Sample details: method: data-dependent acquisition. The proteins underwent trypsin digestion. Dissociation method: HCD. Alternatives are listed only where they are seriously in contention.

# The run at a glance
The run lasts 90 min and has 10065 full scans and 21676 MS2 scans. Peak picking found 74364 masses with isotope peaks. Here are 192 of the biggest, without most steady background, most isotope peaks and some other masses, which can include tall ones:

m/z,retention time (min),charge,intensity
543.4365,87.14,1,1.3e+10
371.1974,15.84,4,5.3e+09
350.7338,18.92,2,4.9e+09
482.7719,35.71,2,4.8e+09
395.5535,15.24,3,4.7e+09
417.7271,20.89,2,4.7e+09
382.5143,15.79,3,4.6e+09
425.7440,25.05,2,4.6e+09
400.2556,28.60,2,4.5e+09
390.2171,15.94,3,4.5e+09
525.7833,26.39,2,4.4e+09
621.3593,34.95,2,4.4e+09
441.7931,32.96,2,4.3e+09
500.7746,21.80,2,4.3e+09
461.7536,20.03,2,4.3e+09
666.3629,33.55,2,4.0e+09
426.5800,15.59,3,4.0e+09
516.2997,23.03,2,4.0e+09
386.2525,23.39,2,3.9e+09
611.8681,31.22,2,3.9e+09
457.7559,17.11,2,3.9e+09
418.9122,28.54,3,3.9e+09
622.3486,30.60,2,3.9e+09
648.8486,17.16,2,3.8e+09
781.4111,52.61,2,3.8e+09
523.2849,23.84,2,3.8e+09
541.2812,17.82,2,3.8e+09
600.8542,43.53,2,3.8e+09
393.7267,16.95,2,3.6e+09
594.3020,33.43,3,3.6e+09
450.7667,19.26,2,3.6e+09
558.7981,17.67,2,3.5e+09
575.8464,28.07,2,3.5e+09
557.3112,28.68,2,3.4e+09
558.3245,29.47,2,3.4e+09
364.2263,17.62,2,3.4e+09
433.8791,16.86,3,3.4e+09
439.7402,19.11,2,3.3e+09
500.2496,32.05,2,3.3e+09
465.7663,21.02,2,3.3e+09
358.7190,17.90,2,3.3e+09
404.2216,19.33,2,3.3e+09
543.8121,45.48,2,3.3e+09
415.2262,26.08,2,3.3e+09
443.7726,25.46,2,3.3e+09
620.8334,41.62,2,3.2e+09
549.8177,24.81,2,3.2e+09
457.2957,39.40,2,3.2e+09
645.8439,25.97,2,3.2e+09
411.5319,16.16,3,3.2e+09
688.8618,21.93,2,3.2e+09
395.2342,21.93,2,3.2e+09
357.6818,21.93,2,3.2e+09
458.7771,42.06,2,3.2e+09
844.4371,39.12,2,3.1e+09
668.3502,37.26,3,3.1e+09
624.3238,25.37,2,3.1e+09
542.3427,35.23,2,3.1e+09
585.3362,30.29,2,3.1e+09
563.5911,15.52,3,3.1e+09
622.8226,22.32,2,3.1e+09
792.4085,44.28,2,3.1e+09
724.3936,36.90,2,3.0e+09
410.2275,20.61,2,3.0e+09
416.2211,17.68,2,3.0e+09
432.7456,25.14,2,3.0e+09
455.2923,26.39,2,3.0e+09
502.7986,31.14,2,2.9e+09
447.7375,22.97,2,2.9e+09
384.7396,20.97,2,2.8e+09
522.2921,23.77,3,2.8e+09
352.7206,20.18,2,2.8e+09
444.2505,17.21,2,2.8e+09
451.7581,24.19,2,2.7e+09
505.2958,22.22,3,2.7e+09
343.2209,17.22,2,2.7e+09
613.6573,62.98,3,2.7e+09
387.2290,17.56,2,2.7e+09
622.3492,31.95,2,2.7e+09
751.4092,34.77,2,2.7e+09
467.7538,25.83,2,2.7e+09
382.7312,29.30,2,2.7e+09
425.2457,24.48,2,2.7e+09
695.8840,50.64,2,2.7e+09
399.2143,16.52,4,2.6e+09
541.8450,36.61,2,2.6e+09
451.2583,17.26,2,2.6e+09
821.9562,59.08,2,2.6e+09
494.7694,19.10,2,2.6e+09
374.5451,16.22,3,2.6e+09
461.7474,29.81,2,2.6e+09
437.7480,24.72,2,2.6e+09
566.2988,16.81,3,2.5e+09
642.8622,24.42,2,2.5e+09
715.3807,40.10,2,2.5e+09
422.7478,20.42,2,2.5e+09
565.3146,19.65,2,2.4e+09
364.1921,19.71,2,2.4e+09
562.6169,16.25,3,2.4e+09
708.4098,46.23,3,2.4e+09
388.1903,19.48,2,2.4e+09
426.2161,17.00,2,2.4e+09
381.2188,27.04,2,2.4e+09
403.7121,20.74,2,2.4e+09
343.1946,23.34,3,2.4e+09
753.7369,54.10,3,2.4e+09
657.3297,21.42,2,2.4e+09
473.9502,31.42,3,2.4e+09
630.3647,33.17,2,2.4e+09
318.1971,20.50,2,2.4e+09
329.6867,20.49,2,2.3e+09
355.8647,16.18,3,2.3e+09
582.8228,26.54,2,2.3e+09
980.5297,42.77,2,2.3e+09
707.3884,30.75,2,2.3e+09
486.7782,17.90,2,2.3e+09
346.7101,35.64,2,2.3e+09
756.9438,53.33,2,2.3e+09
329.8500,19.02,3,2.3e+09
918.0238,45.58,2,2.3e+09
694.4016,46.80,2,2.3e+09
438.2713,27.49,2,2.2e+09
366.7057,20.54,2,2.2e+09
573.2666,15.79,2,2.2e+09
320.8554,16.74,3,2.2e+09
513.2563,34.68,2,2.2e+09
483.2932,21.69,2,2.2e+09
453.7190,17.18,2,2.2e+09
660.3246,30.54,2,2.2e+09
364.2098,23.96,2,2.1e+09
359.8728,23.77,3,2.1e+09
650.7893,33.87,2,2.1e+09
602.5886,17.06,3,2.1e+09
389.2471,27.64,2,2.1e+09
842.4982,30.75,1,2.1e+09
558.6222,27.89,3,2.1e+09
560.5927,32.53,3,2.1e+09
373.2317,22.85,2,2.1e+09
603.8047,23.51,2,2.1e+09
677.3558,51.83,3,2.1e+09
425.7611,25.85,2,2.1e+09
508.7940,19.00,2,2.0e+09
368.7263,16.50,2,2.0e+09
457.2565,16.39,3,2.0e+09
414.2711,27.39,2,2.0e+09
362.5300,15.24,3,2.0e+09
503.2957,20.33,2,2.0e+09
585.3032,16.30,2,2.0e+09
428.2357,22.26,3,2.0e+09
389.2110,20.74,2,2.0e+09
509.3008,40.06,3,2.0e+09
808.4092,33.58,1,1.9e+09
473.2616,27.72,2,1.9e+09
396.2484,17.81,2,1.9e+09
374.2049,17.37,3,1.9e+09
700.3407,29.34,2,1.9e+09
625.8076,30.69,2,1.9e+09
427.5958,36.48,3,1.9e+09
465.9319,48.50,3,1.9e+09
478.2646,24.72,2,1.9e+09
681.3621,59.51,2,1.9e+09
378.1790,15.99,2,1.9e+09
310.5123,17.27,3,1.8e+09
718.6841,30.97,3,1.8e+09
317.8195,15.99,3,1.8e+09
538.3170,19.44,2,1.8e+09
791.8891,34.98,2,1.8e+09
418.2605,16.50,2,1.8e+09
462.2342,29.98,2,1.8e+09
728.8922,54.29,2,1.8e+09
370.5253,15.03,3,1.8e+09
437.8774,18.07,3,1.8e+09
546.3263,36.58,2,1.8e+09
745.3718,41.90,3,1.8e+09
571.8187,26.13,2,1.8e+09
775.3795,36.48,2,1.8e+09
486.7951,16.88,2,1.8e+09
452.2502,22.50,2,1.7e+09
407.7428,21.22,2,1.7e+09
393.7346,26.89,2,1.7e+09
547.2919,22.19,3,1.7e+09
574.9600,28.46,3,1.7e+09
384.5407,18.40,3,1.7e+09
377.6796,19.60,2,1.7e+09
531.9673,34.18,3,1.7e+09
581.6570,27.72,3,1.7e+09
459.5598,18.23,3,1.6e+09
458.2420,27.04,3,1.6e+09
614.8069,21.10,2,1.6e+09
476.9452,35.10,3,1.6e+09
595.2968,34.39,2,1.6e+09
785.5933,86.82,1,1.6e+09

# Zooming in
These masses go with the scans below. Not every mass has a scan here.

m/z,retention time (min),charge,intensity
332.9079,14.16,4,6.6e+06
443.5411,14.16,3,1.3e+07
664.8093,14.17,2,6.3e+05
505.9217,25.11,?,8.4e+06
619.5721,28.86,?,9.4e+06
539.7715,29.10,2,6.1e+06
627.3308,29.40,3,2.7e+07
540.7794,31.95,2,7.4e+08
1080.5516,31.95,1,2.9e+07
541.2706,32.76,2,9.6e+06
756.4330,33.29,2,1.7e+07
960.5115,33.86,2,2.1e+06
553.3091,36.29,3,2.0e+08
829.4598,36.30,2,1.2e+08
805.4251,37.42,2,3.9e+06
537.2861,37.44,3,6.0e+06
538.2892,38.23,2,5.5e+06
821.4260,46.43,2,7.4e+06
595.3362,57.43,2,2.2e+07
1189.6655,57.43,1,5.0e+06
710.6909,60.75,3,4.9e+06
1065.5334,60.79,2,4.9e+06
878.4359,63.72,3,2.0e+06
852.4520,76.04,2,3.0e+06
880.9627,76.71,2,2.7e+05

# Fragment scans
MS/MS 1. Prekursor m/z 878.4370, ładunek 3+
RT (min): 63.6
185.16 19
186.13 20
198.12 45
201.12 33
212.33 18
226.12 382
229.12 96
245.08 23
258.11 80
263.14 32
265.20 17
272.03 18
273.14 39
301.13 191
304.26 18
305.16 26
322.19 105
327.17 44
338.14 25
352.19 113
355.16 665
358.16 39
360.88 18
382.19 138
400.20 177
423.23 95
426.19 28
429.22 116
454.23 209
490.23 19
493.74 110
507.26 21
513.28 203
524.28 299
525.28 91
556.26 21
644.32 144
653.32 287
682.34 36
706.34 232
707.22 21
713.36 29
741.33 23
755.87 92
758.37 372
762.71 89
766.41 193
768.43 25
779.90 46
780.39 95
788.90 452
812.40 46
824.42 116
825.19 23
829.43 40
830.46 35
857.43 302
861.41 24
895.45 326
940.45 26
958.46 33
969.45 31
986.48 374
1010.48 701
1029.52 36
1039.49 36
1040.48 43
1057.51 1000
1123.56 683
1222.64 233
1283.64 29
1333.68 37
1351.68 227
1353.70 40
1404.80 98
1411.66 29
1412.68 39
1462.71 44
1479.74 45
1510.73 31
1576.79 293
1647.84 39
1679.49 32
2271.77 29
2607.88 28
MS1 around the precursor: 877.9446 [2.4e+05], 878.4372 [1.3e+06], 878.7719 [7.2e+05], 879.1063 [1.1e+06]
ID: HYVLMNVEAPQEVIDELETTFR
Estimated confidence: near certain
Lower-ranked matches: n/a
Peak identities:
internal-PQ-CO 198.12
internal-VE-CO 201.12
internal-PQ 226.12
internal-VE 229.12
internal-DE 245.08
internal-QE 258.11
internal-YV 263.14
a2 273.14
b2 301.13
y2-NH3 305.16
y2 322.19
y5²⁺ 327.17
internal-PQE 355.16
internal-IDE 358.16
b3-H2O 382.19
b3 400.20
y3 423.23
b7²⁺ 429.22
internal-PQEV 454.23
b8²⁺ 493.74
y4-NH3 507.26
b4 513.28
y4 524.28
b5 644.32
y5 653.32
internal-PQEVID 682.34
b12²⁺ 706.34
b6-NH3 741.33
b13²⁺ 755.87
b6 758.37
y6 766.41
y13-H2O²⁺ 779.90
y13-NH3²⁺ 780.39
y13²⁺ 788.90
b14²⁺ 812.40
y14²⁺ 824.42
b7 857.43
b15-NH3²⁺ 861.41
y7 895.45
b8-NH3 969.45
b8 986.48
y8 1010.48
a9 1029.52
b9-H2O 1039.49
b9-NH3 1040.48
b9 1057.51
y9 1123.56
y10 1222.64
y11-H2O 1333.68
y11 1351.68
b12 1411.66
y12-NH3 1462.71
y12 1479.74
b13 1510.73
y13 1576.79
y14 1647.84

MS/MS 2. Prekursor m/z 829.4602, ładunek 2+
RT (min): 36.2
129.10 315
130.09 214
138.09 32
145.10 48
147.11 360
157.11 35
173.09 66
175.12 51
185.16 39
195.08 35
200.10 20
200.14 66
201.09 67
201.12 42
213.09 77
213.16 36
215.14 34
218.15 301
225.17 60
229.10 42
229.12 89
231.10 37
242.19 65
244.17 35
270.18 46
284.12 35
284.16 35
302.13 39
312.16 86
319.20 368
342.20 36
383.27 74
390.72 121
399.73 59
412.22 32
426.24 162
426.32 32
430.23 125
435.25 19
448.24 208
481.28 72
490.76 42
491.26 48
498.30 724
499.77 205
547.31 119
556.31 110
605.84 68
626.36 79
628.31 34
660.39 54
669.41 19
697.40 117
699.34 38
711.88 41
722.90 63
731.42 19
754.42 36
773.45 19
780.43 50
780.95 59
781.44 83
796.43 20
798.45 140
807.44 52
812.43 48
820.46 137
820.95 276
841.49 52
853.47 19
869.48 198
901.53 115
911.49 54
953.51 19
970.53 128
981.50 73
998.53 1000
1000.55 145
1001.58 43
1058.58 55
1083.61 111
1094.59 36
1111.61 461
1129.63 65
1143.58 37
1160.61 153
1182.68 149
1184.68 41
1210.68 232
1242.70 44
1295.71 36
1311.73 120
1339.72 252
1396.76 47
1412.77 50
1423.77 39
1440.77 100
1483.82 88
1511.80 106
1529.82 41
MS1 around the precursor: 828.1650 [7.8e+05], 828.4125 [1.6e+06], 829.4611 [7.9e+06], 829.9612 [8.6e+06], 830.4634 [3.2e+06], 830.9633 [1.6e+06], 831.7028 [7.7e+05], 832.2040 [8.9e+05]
ID: RLIDQATAEIVETAK
Estimated confidence: near certain
Lower-ranked matches: n/a
Peak identities:
y1-H2O 129.10
y1-NH3 130.09
internal-AT-CO 145.10
y1 147.11
internal-AT 173.09
internal-IV-CO 185.16
internal-QA 200.10
y2-H2O 200.14
internal-AE 201.09
y2-NH3 201.12
internal-ET-H2O 213.09
internal-IV 213.16
y2 218.15
internal-ID 229.12
internal-ET 231.10
internal-TAE-H2O 284.12
internal-TAE 302.13
y3 319.20
internal-LID 342.20
b3 383.27
b7-H2O²⁺ 390.72
b7²⁺ 399.73
b8-H2O²⁺ 426.24
y4-H2O 430.23
b8²⁺ 435.25
y4 448.24
b4-NH3 481.28
b9-H2O²⁺ 490.76
b9-H2O²⁺ isotope 491.26
b4 498.30
b9²⁺ 499.77
y5 547.31
b10²⁺ 556.31
b11²⁺ 605.84
b5 626.36
y6 660.39
a6 669.41
b6 697.40
b13-H2O²⁺ 711.88
b7-H2O 780.43
b7 798.45
precursor-H2O²⁺ 820.46
precursor-NH3²⁺ 820.95
a8 841.49
b8 869.48
a9 970.53
b9-NH3 981.50
b9 998.53
a10 1083.61
b10-NH3 1094.59
b10 1111.61
y11-NH3 1143.58
y11 1160.61
a11 1182.68
b11 1210.68
a12 1311.73
b12 1339.72
a13 1412.77
b13 1440.77
a14 1483.82
b14 1511.80

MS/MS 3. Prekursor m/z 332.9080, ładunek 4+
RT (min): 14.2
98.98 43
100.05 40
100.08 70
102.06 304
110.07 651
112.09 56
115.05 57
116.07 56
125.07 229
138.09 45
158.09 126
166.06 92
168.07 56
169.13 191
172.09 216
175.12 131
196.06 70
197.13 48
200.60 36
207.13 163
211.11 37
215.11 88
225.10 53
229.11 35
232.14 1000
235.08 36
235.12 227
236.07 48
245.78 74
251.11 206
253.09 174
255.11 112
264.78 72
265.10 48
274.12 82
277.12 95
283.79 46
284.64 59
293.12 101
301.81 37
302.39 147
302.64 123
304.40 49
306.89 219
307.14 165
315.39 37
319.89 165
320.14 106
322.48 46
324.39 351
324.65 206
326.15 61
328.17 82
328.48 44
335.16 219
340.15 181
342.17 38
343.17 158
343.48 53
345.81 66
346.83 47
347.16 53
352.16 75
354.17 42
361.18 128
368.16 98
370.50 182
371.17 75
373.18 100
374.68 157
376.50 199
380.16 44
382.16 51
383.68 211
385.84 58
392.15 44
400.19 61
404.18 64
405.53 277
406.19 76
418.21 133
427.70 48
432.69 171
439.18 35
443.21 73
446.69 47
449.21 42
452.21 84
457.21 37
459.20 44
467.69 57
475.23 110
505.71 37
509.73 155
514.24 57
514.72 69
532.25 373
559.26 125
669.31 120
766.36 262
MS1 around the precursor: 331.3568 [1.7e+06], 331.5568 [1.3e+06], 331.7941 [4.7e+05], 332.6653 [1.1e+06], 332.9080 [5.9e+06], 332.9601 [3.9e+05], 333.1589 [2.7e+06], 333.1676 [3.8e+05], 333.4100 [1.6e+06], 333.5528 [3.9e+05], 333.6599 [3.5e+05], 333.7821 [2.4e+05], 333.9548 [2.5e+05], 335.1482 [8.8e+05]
ID: NPVDHPHGGGEGR
Estimated confidence: near certain
Lower-ranked matches: n/a
Peak identities:
imm(E) 102.06
imm(H) 110.07
imm(R-NH3) 112.09
internal-GG 115.05
y1-NH3 158.09
internal-PV-CO 169.13
y3-H2O²⁺ 172.09
y1 175.12
internal-PV 197.13
y4-H2O²⁺ 200.60
internal-HP-CO 207.13
y2-NH3 215.11
internal-DH-CO 225.10
y5-H2O²⁺ 229.11
y2 232.14
internal-HP 235.12
internal-DH 253.09
y9³⁺ 301.81
y12⁴⁺ 304.40
y7-H2O²⁺ 326.15
y7²⁺ 335.16
y10³⁺ 340.15
y3-H2O 343.17
internal-VDH 352.16
y3 361.18
y11³⁺ 373.18
y8-H2O²⁺ 374.68
y8²⁺ 383.68
y4-H2O 400.19
y12³⁺ 405.53
y4 418.21
b8²⁺ 427.70
y9-H2O²⁺ 443.21
internal-PVDH 449.21
y9²⁺ 452.21
y5-H2O 457.21
y5 475.23
y10²⁺ 509.73
y6-H2O 514.24
y6 532.25
y11²⁺ 559.26
y7 669.31
y8 766.36

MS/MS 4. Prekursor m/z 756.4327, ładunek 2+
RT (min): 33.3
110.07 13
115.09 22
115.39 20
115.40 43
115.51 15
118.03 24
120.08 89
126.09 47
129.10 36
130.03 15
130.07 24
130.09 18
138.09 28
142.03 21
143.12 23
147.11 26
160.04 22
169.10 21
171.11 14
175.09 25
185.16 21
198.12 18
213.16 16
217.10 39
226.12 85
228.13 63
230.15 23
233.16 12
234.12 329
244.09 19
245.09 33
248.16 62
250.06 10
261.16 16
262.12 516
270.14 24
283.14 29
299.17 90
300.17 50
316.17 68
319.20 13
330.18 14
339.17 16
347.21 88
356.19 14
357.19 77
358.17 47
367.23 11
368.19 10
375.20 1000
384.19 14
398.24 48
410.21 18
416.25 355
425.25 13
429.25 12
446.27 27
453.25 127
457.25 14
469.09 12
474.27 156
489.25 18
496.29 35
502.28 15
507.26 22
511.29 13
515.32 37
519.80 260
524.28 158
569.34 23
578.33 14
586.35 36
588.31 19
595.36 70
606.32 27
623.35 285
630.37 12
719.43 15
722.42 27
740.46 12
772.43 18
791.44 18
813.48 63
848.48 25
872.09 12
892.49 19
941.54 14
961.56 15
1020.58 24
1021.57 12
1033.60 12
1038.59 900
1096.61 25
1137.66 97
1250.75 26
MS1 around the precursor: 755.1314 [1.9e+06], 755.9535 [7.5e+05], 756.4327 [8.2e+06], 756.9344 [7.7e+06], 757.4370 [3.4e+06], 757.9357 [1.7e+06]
ID: NFLVPQGK(+42.01)AVPATK
Estimated confidence: very likely
Lower-ranked matches: n/a
Peak identities:
imm(F) 120.08
imm(K(ac)-NH3) 126.09
y1-H2O 129.10
y1-NH3 130.09
imm(K(ac)) 143.12
y1 147.11
internal-PA 169.10
internal-AV 171.11
internal-LV-CO 185.16
internal-PQ-CO 198.12
internal-LV 213.16
internal-PQ 226.12
internal-GK(+42.01) 228.13
y2-H2O 230.15
internal-FL-CO 233.16
a2 234.12
b2-NH3 245.09
y2 248.16
internal-FL 261.16
b2 262.12
internal-PAT 270.14
internal-PQG 283.14
internal-GK(+42.01)A 299.17
y3 319.20
a3 347.21
internal-QGK(+42.01) 356.19
b3-H2O 357.19
b3-NH3 358.17
b3 375.20
y4-H2O 398.24
y4 416.25
a4 446.27
internal-PQGK(+42.01) 453.25
b4-NH3 457.25
b4 474.27
y10-NH3²⁺ 511.29
y5 515.32
y10²⁺ 519.80
internal-PQGK(+42.01)A 524.28
y11²⁺ 569.34
y6 586.35
internal-PQGK(+42.01)AV 623.35
y8 813.48
y9 941.54
y10-H2O 1020.58
y10-NH3 1021.57
y10 1038.59
b10 1096.61
y11 1137.66
y12 1250.75

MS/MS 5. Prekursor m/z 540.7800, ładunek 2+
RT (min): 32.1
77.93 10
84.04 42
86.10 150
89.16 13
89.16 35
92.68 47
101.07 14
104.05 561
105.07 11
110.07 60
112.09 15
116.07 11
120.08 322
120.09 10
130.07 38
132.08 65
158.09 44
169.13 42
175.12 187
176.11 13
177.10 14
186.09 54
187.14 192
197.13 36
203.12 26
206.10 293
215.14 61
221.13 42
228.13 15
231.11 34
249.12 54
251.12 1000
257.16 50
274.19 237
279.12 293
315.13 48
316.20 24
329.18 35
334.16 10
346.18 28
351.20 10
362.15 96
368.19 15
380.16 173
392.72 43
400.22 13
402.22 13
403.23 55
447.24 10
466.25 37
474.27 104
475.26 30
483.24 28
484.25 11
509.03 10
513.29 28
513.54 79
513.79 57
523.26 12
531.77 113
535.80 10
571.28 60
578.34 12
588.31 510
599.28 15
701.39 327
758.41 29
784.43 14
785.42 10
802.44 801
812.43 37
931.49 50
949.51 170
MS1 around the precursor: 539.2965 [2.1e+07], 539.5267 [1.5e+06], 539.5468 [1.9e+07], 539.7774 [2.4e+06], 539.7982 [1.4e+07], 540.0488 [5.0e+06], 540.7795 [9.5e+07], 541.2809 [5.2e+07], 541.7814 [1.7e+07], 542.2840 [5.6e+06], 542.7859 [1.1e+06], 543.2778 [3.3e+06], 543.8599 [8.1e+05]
ID: MFTINAEVR
Estimated confidence: near certain
Lower-ranked matches: n/a
Peak identities:
imm(E-H2O) 84.04
imm(L/I) 86.10
imm(M) 104.05
imm(R-NH3) 112.09
imm(F) 120.08
y1-NH3 158.09
y1 175.12
internal-NA 186.09
internal-TI-CO 187.14
internal-TI-H2O 197.13
internal-TI 215.14
internal-FT-CO 221.13
internal-IN 228.13
internal-FT-H2O 231.11
internal-FT 249.12
a2 251.12
y2-NH3 257.16
y2 274.19
b2 279.12
internal-NAE 315.13
internal-TIN 329.18
y6²⁺ 351.20
b3-H2O 362.15
b3 380.16
y7-H2O²⁺ 392.72
internal-TINA 400.22
y3 403.23
y8-H2O²⁺ 466.25
y4 474.27
y8²⁺ 475.26
precursor-H2O²⁺ 531.77
y5-NH3 571.28
y5 588.31
y6 701.39
y7-H2O 784.43
y7-NH3 785.42
y7 802.44
y8 949.51

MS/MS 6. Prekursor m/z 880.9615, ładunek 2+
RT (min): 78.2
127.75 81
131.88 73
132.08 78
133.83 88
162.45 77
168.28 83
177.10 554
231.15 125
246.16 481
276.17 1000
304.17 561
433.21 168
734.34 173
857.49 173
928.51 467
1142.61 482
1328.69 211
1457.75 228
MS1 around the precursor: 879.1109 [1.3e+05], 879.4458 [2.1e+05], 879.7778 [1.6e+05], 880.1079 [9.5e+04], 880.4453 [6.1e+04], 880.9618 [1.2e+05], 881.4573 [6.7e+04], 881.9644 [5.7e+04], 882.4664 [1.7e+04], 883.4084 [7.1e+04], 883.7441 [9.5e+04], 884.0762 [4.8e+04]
ID: (+57.02)-FVESVDVAVNLGIDAR
Estimated confidence: long shot
Lower-ranked matches: n/a
Peak identities:
a1 177.10
y2 246.16
a2 276.17
b2 304.17
b3 433.21
b6 734.34
y8 857.49
y9 928.51
y11 1142.61
y14 1457.75

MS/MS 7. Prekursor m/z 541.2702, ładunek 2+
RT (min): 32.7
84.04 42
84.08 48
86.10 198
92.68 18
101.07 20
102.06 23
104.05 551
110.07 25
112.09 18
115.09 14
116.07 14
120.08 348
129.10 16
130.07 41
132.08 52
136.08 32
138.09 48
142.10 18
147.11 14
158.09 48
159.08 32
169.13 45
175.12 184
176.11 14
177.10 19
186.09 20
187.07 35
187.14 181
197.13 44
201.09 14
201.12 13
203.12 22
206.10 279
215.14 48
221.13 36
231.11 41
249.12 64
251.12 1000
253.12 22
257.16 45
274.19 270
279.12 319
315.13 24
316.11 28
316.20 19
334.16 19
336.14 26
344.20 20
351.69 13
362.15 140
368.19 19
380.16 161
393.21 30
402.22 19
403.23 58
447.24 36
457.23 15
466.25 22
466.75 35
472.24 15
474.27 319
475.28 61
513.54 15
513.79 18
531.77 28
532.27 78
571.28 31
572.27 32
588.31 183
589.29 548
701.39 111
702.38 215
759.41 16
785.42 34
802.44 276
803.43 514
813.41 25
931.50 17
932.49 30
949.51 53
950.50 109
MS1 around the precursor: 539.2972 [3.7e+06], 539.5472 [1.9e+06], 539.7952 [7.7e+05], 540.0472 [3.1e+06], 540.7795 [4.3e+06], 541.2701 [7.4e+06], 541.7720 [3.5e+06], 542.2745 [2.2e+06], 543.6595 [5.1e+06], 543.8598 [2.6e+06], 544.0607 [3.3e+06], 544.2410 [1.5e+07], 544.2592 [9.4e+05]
Compared with scan 5, this peptide measures about 0.98 Da heavier. Recurring here: that scan's b2, b3, y1, y2, y3 and y4. Shifted by that mass, divided by the ion's charge: that scan's y5 to 589.29, y6 to 702.38, y6²⁺ to 351.69, y7 to 803.43, y8 to 950.50.
ID: MFTIN(+0.98)AEVR
Estimated confidence: near certain
Lower-ranked matches: n/a
Peak identities:
imm(E-H2O) 84.04
imm(L/I) 86.10
imm(E) 102.06
imm(M) 104.05
imm(R-NH3) 112.09
imm(F) 120.08
y1-NH3 158.09
internal-N(+0.98)A-CO 159.08
y1 175.12
internal-N(+0.98)A 187.07
internal-TI-CO 187.14
internal-TI-H2O 197.13
internal-AE 201.09
internal-TI 215.14
internal-FT-CO 221.13
internal-FT-H2O 231.11
internal-FT 249.12
a2 251.12
y2-NH3 257.16
y2 274.19
b2 279.12
y6²⁺ 351.69
b3-H2O 362.15
b3 380.16
y7-H2O²⁺ 393.21
y7²⁺ 402.22
y3 403.23
y8-H2O²⁺ 466.75
y4 474.27
precursor-H2O²⁺ 532.27
y5-H2O 571.28
y5-NH3 572.27
y5 589.29
y6 702.38
y7-H2O 785.42
y7 803.43
y8-H2O 932.49
y8 950.50

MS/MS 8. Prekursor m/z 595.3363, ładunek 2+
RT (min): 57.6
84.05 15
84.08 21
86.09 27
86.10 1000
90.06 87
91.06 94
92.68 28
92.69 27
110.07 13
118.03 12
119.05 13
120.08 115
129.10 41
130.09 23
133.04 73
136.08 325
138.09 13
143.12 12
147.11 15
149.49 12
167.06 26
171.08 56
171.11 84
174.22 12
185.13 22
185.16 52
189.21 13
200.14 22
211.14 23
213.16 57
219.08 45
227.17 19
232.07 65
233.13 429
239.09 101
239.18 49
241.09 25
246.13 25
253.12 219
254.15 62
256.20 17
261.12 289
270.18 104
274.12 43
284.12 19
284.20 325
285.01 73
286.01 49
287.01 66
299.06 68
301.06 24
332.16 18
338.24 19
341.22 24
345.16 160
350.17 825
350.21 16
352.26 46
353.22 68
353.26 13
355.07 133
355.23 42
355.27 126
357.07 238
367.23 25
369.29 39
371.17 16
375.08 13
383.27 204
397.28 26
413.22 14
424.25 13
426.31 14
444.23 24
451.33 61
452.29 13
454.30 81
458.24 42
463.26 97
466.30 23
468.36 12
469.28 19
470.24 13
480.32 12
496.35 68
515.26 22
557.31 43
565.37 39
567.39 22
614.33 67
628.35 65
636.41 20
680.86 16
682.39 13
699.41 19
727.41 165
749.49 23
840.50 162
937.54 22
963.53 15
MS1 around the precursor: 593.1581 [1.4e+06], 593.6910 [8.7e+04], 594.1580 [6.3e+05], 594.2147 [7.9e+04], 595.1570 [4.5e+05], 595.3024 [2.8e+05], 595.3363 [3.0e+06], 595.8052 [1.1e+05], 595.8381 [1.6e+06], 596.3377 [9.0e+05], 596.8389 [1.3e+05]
ID: LGLVIAC(+57.02)LPYA
Estimated confidence: near certain
Lower-ranked matches: n/a
Peak identities:
imm(L/I) 86.10
y1 90.06
imm(C(cam)) 133.04
imm(Y) 136.08
a2 143.12
b2 171.11
internal-IA 185.13
internal-LV-CO 185.16
internal-LP 211.14
internal-LV 213.16
internal-AC(+57.02) 232.07
internal-PY-CO 233.13
internal-C(+57.02)L-CO 246.13
y2 253.12
a3 256.20
internal-PY 261.12
internal-GLV 270.18
internal-C(+57.02)L 274.12
b3 284.20
y3-H2O 332.16
internal-IAC(+57.02) 345.16
y3 350.17
a4 355.27
internal-C(+57.02)LP 371.17
b4 383.27
internal-LVIA 397.28
internal-VIAC(+57.02) 444.23
internal-IAC(+57.02)L 458.24
y4 463.26
a5 468.36
b5 496.35
b7 727.41
b8 840.50

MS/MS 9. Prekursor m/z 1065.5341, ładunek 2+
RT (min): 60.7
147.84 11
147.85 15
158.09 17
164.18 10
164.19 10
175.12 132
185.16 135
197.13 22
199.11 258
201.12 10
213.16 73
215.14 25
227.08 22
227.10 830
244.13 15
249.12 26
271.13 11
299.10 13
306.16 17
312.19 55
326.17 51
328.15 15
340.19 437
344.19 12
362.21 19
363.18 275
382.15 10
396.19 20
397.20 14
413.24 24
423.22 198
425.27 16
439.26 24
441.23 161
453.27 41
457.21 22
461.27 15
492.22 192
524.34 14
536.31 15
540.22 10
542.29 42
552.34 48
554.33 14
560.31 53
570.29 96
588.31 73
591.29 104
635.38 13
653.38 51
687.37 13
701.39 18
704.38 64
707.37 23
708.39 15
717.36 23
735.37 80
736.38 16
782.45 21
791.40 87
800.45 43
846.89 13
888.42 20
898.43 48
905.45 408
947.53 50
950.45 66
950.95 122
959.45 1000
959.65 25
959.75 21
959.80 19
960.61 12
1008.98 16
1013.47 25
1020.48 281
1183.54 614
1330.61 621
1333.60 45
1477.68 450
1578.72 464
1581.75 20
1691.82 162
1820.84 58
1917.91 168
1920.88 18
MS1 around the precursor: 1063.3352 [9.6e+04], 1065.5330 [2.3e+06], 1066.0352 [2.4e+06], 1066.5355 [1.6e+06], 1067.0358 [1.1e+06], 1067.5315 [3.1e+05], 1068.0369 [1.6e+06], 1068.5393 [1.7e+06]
ID: IVPELTFFYDNSLVEGMR
Estimated confidence: near certain
Lower-ranked matches: n/a
Peak identities:
y1-NH3 158.09
y1 175.12
a2 185.16
internal-VP 197.13
internal-PE-CO 199.11
internal-SL 201.12
b2 213.16
internal-LT 215.14
internal-PE 227.10
internal-TF 249.12
y2 306.16
internal-VPE 326.17
internal-PEL 340.19
internal-LTF 362.21
y3 363.18
internal-TFF 396.19
b4 439.26
internal-PELT 441.23
y4 492.22
a5 524.34
b5 552.34
internal-PELTF 588.31
y5 591.29
b6-H2O 635.38
b6 653.38
y6 704.38
internal-PELTFF 735.37
b7-H2O 782.45
y7 791.40
b7 800.45
y8-NH3 888.42
y8 905.45
b8 947.53
y16-H2O²⁺ 950.45
y16-H2O²⁺ isotope 950.95
y16²⁺ 959.45
y17²⁺ 1008.98
y9 1020.48
y10 1183.54
y11 1330.61
y12 1477.68
y13 1578.72
y14 1691.82
y15 1820.84
y16 1917.91

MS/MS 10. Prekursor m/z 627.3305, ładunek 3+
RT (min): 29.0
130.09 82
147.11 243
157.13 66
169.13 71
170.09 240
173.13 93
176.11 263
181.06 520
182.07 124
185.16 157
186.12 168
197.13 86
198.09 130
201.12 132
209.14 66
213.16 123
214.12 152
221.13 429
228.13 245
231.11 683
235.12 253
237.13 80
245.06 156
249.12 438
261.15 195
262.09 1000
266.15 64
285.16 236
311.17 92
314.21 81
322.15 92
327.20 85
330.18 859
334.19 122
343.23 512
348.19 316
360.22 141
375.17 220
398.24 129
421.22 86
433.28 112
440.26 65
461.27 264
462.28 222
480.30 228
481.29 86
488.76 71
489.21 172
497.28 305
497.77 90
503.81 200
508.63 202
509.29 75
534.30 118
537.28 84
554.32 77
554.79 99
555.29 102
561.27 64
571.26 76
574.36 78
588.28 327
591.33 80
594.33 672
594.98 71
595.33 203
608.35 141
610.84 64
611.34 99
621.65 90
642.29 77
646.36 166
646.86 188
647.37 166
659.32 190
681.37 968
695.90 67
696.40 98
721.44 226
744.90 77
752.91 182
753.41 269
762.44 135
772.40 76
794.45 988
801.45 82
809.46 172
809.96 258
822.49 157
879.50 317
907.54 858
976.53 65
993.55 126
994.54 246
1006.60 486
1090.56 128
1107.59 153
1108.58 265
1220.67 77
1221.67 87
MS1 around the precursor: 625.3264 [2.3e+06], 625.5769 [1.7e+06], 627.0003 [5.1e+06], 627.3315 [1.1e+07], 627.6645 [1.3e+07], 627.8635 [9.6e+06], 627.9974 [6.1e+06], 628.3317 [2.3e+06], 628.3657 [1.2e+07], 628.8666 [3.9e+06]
ID: NM(+15.99)INVALNN(+0.98)GTLQHPVK
Estimated confidence: toss-up
Lower-ranked matches: NM(+15.99)INVALNNGTLQHPVK with an M+1 precursor, long shot; NM(+15.99)INVALN(+0.98)NGTLQHPVK, long shot
Peak identities, taking the likeliest candidate:
y1-NH3 130.09
y1 147.11
b2-CH4SO 198.09
b2-NH3 245.06
b2 262.09
internal-NVA 285.16
b3-CH4SO 311.17
internal-INV 327.20
internal-HPV 334.19
y3 343.23
b3 375.17
y8²⁺ 440.26
y4-H2O 462.28
y4 480.30
y9-H2O²⁺ 488.76
b4 489.21
y9²⁺ 497.77
y10²⁺ 554.79
b5-NH3 571.26
b5 588.28
y5-NH3 591.33
y5 608.35
y11²⁺ 611.34
precursor-NH3³⁺ 621.65
b6-NH3 642.29
y12²⁺ 646.86
b6 659.32
y13²⁺ 696.40
y6 721.44
y14-NH3²⁺ 744.90
y14²⁺ 753.41
b7 772.40
y15-NH3²⁺ 801.45
y15²⁺ 809.96
y7 822.49
y8 879.50
y9-H2O 976.53
y9 994.54
y10-H2O 1090.56
y10 1108.58
y11 1221.67

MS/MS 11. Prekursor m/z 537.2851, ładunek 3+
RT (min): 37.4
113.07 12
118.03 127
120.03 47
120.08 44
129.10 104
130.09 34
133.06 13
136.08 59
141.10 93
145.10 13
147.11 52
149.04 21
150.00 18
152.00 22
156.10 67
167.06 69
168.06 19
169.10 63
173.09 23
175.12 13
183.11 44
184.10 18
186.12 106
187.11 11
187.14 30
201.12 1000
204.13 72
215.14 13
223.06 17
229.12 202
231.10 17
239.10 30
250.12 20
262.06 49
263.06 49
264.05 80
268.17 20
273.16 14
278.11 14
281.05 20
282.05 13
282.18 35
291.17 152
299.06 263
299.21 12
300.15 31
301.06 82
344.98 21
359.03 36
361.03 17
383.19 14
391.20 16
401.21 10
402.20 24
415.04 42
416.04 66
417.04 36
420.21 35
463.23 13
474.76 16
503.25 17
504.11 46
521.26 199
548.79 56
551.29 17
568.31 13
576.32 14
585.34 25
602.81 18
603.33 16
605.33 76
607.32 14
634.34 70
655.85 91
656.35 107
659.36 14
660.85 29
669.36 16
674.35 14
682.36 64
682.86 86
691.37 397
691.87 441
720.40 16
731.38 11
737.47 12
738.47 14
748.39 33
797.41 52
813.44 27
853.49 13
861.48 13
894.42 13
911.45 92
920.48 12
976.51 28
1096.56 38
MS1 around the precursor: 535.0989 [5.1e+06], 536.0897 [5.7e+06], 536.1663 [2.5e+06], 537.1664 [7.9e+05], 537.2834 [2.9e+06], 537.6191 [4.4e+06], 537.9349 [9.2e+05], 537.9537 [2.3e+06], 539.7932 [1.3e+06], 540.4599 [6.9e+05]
ID: DIATLK(+57.02)NYITESGK
Estimated confidence: very likely
Lower-ranked matches: n/a
Peak identities:
y1-H2O 129.10
y1-NH3 130.09
imm(Y) 136.08
internal-AT-CO 145.10
y1 147.11
internal-AT 173.09
y2-H2O 186.12
y2-NH3 187.11
internal-TL-CO 187.14
a2 201.12
y2 204.13
internal-TL 215.14
b2 229.12
internal-TE 231.10
internal-NY-CO 250.12
y3-H2O 273.16
internal-NY 278.11
y3 291.17
internal-LK(+57.02) 299.21
b3 300.15
b4-H2O 383.19
internal-NYI 391.20
b4 401.21
y4-H2O 402.20
y4 420.21
internal-K(+57.02)NY 463.23
y5-H2O 503.25
y5 521.26
y9²⁺ 548.79
internal-LK(+57.02)NY 576.32
y10²⁺ 605.33
y6 634.34
y11²⁺ 655.85
y11²⁺ isotope 656.35
y12-NH3²⁺ 682.86
y12²⁺ 691.37
y12²⁺ isotope 691.87
y7 797.41
b7 813.44
y8-NH3 894.42
y8 911.45
b8 976.51
y9 1096.56

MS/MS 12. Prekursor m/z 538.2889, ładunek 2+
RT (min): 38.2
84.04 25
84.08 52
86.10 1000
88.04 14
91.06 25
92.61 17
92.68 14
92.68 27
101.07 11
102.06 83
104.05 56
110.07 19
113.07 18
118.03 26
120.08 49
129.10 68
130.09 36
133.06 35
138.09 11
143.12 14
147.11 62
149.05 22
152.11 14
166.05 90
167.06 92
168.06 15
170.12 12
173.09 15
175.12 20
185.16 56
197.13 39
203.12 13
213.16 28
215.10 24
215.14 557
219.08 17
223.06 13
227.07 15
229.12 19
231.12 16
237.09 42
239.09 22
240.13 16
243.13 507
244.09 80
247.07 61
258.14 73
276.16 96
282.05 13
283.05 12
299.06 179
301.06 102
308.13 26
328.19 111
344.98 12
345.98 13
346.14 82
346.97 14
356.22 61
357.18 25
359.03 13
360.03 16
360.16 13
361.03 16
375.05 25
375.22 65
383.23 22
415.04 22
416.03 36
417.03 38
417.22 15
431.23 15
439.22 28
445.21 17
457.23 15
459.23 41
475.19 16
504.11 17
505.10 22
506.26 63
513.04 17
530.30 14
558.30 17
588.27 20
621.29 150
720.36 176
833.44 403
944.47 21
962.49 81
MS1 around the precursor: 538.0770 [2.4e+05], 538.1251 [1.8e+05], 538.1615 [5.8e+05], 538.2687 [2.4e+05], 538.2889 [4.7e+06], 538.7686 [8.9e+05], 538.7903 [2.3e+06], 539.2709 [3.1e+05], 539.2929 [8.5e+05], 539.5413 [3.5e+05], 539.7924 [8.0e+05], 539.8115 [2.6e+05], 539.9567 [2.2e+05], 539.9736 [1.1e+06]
ID: LELVDMVEK
Estimated confidence: near certain
Lower-ranked matches: n/a
Peak identities:
imm(E-H2O) 84.04
imm(K-NH3) 84.08
imm(L/I) 86.10
imm(D) 88.04
imm(E) 102.06
imm(M) 104.05
y1-H2O 129.10
y1-NH3 130.09
y1 147.11
internal-LV-CO 185.16
internal-MV-CO 203.12
internal-LV 213.16
internal-VD 215.10
a2 215.14
internal-DM-CO 219.08
internal-VE 229.12
internal-MV 231.12
b2 243.13
internal-DM 247.07
y2-H2O 258.14
y2 276.16
internal-LVD 328.19
internal-VDM 346.14
b3 356.22
internal-MVE 360.16
y3 375.22
y7²⁺ 417.22
internal-VDMV 445.21
internal-ELVD 457.23
internal-LVDM 459.23
internal-DMVE 475.19
y4 506.26
y5 621.29
y6 720.36
y7 833.44
y8-H2O 944.47
y8 962.49

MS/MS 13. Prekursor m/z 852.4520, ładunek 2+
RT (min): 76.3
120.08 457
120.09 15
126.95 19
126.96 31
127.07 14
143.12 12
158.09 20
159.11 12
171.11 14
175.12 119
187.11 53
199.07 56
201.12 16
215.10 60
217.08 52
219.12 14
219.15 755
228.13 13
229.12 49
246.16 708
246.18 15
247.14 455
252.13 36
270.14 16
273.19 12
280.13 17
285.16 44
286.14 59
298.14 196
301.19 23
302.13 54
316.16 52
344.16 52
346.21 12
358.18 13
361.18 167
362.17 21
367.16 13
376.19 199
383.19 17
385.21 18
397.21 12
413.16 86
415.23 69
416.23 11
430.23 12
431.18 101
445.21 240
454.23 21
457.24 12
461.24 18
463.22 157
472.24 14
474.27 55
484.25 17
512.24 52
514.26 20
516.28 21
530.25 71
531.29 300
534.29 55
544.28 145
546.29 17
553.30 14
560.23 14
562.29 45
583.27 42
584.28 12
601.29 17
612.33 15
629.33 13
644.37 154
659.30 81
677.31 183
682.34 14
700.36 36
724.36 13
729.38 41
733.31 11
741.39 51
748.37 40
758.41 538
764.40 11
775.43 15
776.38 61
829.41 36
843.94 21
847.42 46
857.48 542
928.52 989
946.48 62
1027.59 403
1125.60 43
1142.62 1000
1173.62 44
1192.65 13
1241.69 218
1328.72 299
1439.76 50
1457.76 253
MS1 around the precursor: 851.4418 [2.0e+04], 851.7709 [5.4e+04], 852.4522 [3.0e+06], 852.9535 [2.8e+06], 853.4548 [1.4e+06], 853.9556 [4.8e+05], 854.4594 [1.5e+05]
ID: FVESVDVAVNLGIDAR
Estimated confidence: near certain
Lower-ranked matches: n/a
Peak identities:
imm(F) 120.08
internal-VA-CO 143.12
y1-NH3 158.09
internal-SV-CO 159.11
internal-VA 171.11
y1 175.12
internal-SV 187.11
internal-ES-H2O 199.07
internal-VE-CO 201.12
internal-VD 215.10
internal-ES 217.08
a2 219.15
internal-NL 228.13
internal-VE 229.12
y2 246.16
b2 247.14
internal-AVN 285.16
internal-DVA 286.14
internal-SVD 302.13
y3-NH3 344.16
b3-H2O 358.18
y3 361.18
b3 376.19
internal-VDVA 385.21
internal-ESVD 431.18
b4-H2O 445.21
y4-NH3 457.24
b4 463.22
y4 474.27
y5-NH3 514.26
y5 531.29
a5 534.29
b5-H2O 544.28
b5 562.29
y6 644.37
b6-H2O 659.30
b6 677.31
y14²⁺ 729.38
y7-NH3 741.39
y7 758.41
b7 776.38
b8-H2O 829.41
precursor-NH3²⁺ 843.94
b8 847.42
y8 857.48
y9 928.52
b9 946.48
y10 1027.59
y11-NH3 1125.60
y11 1142.62
b11 1173.62
y12 1241.69
y13 1328.72
y14-H2O 1439.76
y14 1457.76

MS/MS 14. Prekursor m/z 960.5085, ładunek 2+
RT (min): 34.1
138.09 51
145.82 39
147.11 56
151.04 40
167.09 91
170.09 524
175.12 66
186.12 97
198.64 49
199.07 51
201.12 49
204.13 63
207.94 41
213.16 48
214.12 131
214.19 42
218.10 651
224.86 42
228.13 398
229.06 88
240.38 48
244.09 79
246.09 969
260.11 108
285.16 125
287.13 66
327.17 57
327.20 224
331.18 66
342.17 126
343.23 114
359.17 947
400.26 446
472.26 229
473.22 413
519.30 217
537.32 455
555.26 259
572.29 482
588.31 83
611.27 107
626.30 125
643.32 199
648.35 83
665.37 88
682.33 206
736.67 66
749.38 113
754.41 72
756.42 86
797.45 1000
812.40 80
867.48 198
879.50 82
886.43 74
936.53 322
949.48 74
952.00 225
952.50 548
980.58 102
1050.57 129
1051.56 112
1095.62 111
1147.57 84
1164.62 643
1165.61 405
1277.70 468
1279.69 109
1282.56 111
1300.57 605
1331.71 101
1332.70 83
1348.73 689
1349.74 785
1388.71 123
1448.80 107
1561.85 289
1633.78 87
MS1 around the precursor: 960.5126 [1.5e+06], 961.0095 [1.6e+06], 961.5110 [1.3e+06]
ID: NMINVALNNGTLQHPVK(+57.02)
Estimated confidence: toss-up
Lower-ranked matches: NMINVALNNGTLQH(+57.02)PVK, long shot
Peak identities, taking the likeliest candidate:
y1-H2O 186.12
y1 204.13
internal-NV 214.12
a2 218.10
internal-IN 228.13
b2-NH3 229.06
b2 246.09
internal-NVA 285.16
internal-INV 327.20
a3 331.18
b3 359.17
y3 400.26
b4 473.22
y4-H2O 519.30
y4 537.32
b5-NH3 555.26
b5 572.29
b6-NH3 626.30
b6 643.32
y5-NH3 648.35
y5 665.37
b7 756.42
y7 879.50
y8 936.53
precursor-NH3²⁺ 952.00
y9 1050.57
y10-NH3 1147.57
y10 1164.62
y11 1277.70
y12-NH3 1331.71
y12 1348.73
y12 isotope 1349.74
y14 1561.85

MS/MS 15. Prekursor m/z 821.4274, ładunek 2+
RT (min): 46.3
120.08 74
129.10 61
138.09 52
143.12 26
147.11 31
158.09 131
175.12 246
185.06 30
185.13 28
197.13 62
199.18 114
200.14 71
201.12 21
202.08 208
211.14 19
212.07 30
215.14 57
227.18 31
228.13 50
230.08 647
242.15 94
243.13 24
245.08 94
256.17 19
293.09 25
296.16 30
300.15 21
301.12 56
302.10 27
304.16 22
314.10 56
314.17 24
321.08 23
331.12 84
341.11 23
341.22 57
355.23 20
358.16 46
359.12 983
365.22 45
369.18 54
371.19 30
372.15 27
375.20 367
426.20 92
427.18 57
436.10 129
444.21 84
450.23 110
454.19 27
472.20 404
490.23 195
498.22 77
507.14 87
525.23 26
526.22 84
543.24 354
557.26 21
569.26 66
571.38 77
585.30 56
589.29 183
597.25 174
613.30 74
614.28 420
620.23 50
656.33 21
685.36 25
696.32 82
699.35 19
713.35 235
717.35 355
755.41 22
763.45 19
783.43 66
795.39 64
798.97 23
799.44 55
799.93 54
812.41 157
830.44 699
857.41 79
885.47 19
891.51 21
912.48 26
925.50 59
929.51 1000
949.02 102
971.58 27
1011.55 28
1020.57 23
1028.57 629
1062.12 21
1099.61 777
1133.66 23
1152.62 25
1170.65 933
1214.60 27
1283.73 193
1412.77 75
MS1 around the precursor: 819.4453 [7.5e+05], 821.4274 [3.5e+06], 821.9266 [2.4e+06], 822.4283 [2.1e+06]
ID: GD(+57.02)EIAAVVLQVDAER
Estimated confidence: long shot
Lower-ranked matches: (+57.02)-GDEIAAVVLQVDAER, long shot
Peak identities, taking the likeliest candidate:
y1-NH3 158.09
y1 175.12
internal-IA 185.13
internal-QV-CO 200.14
a2 202.08
b2-H2O 212.07
internal-EI-CO 215.14
internal-QV 228.13
b2 230.08
internal-LQ 242.15
internal-EI 243.13
internal-IAA 256.17
internal-EIA-H2O 296.16
internal-D(+57.02)E 302.10
y2 304.16
internal-EIA 314.17
a3 331.12
b3-H2O 341.11
internal-VLQ 341.22
internal-IAAV 355.23
b3 359.12
y3 375.20
a4 444.21
b4-H2O 454.19
b4 472.20
y4 490.23
b5-H2O 525.23
b5 543.24
y5 589.29
b6 614.28
b7 713.35
y6 717.35
b8 812.41
y7 830.44
y8-NH3 912.48
b9 925.50
y8 929.51
y9-NH3 1011.55
y9 1028.57
y10 1099.61
b11 1152.62
y11 1170.65
y12 1283.73
y13 1412.77

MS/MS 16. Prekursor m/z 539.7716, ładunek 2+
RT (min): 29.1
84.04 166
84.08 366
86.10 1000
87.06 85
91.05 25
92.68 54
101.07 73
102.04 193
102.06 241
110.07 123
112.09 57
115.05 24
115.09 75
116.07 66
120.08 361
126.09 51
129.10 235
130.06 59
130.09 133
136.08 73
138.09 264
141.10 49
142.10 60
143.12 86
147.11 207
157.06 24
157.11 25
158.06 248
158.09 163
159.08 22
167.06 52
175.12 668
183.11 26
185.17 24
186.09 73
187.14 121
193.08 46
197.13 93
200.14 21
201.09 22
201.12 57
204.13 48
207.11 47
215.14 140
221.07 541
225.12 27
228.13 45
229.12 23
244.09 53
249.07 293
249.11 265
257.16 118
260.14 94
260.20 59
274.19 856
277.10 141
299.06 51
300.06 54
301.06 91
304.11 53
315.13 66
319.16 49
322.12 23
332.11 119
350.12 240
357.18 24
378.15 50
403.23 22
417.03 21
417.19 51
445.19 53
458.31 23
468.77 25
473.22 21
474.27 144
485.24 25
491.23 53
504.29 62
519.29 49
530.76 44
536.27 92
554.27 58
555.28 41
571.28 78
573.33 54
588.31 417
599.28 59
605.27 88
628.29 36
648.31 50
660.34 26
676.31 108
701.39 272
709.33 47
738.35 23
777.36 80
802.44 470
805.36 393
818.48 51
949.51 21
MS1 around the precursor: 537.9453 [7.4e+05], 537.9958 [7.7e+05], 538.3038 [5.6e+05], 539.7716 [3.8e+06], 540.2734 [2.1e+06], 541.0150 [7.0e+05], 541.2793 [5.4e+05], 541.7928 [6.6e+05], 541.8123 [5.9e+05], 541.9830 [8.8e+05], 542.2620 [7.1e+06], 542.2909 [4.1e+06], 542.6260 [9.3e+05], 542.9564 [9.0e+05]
ID: unidentified

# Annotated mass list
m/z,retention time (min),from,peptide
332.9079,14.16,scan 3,NPVDHPHGGGEGR
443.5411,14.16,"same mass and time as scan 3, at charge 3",NPVDHPHGGGEGR
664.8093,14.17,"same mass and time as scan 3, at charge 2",NPVDHPHGGGEGR
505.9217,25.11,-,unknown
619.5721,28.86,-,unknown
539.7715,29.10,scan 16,unknown
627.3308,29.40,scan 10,NM(+15.99)INVALNN(+0.98)GTLQHPVK (modification uncertain)
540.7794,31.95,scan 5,MFTINAEVR
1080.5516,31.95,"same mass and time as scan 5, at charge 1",MFTINAEVR
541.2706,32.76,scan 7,MFTIN(+0.98)AEVR
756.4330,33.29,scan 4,NFLVPQGK(+42.01)AVPATK
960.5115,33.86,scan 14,NMINVALNNGTLQHPVK(+57.02) (only a guess)
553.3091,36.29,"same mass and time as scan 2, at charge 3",RLIDQATAEIVETAK
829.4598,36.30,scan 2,RLIDQATAEIVETAK
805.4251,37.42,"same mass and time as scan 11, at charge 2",DIATLK(+57.02)NYITESGK
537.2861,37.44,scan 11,DIATLK(+57.02)NYITESGK
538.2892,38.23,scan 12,LELVDMVEK
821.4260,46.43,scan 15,GD(+57.02)EIAAVVLQVDAER (only a guess)
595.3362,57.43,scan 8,LGLVIAC(+57.02)LPYA
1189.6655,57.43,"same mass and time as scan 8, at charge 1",LGLVIAC(+57.02)LPYA
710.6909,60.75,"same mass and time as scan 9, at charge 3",IVPELTFFYDNSLVEGMR
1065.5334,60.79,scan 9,IVPELTFFYDNSLVEGMR
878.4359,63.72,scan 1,HYVLMNVEAPQEVIDELETTFR
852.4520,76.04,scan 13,FVESVDVAVNLGIDAR
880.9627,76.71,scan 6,(+57.02)-FVESVDVAVNLGIDAR (only a guess)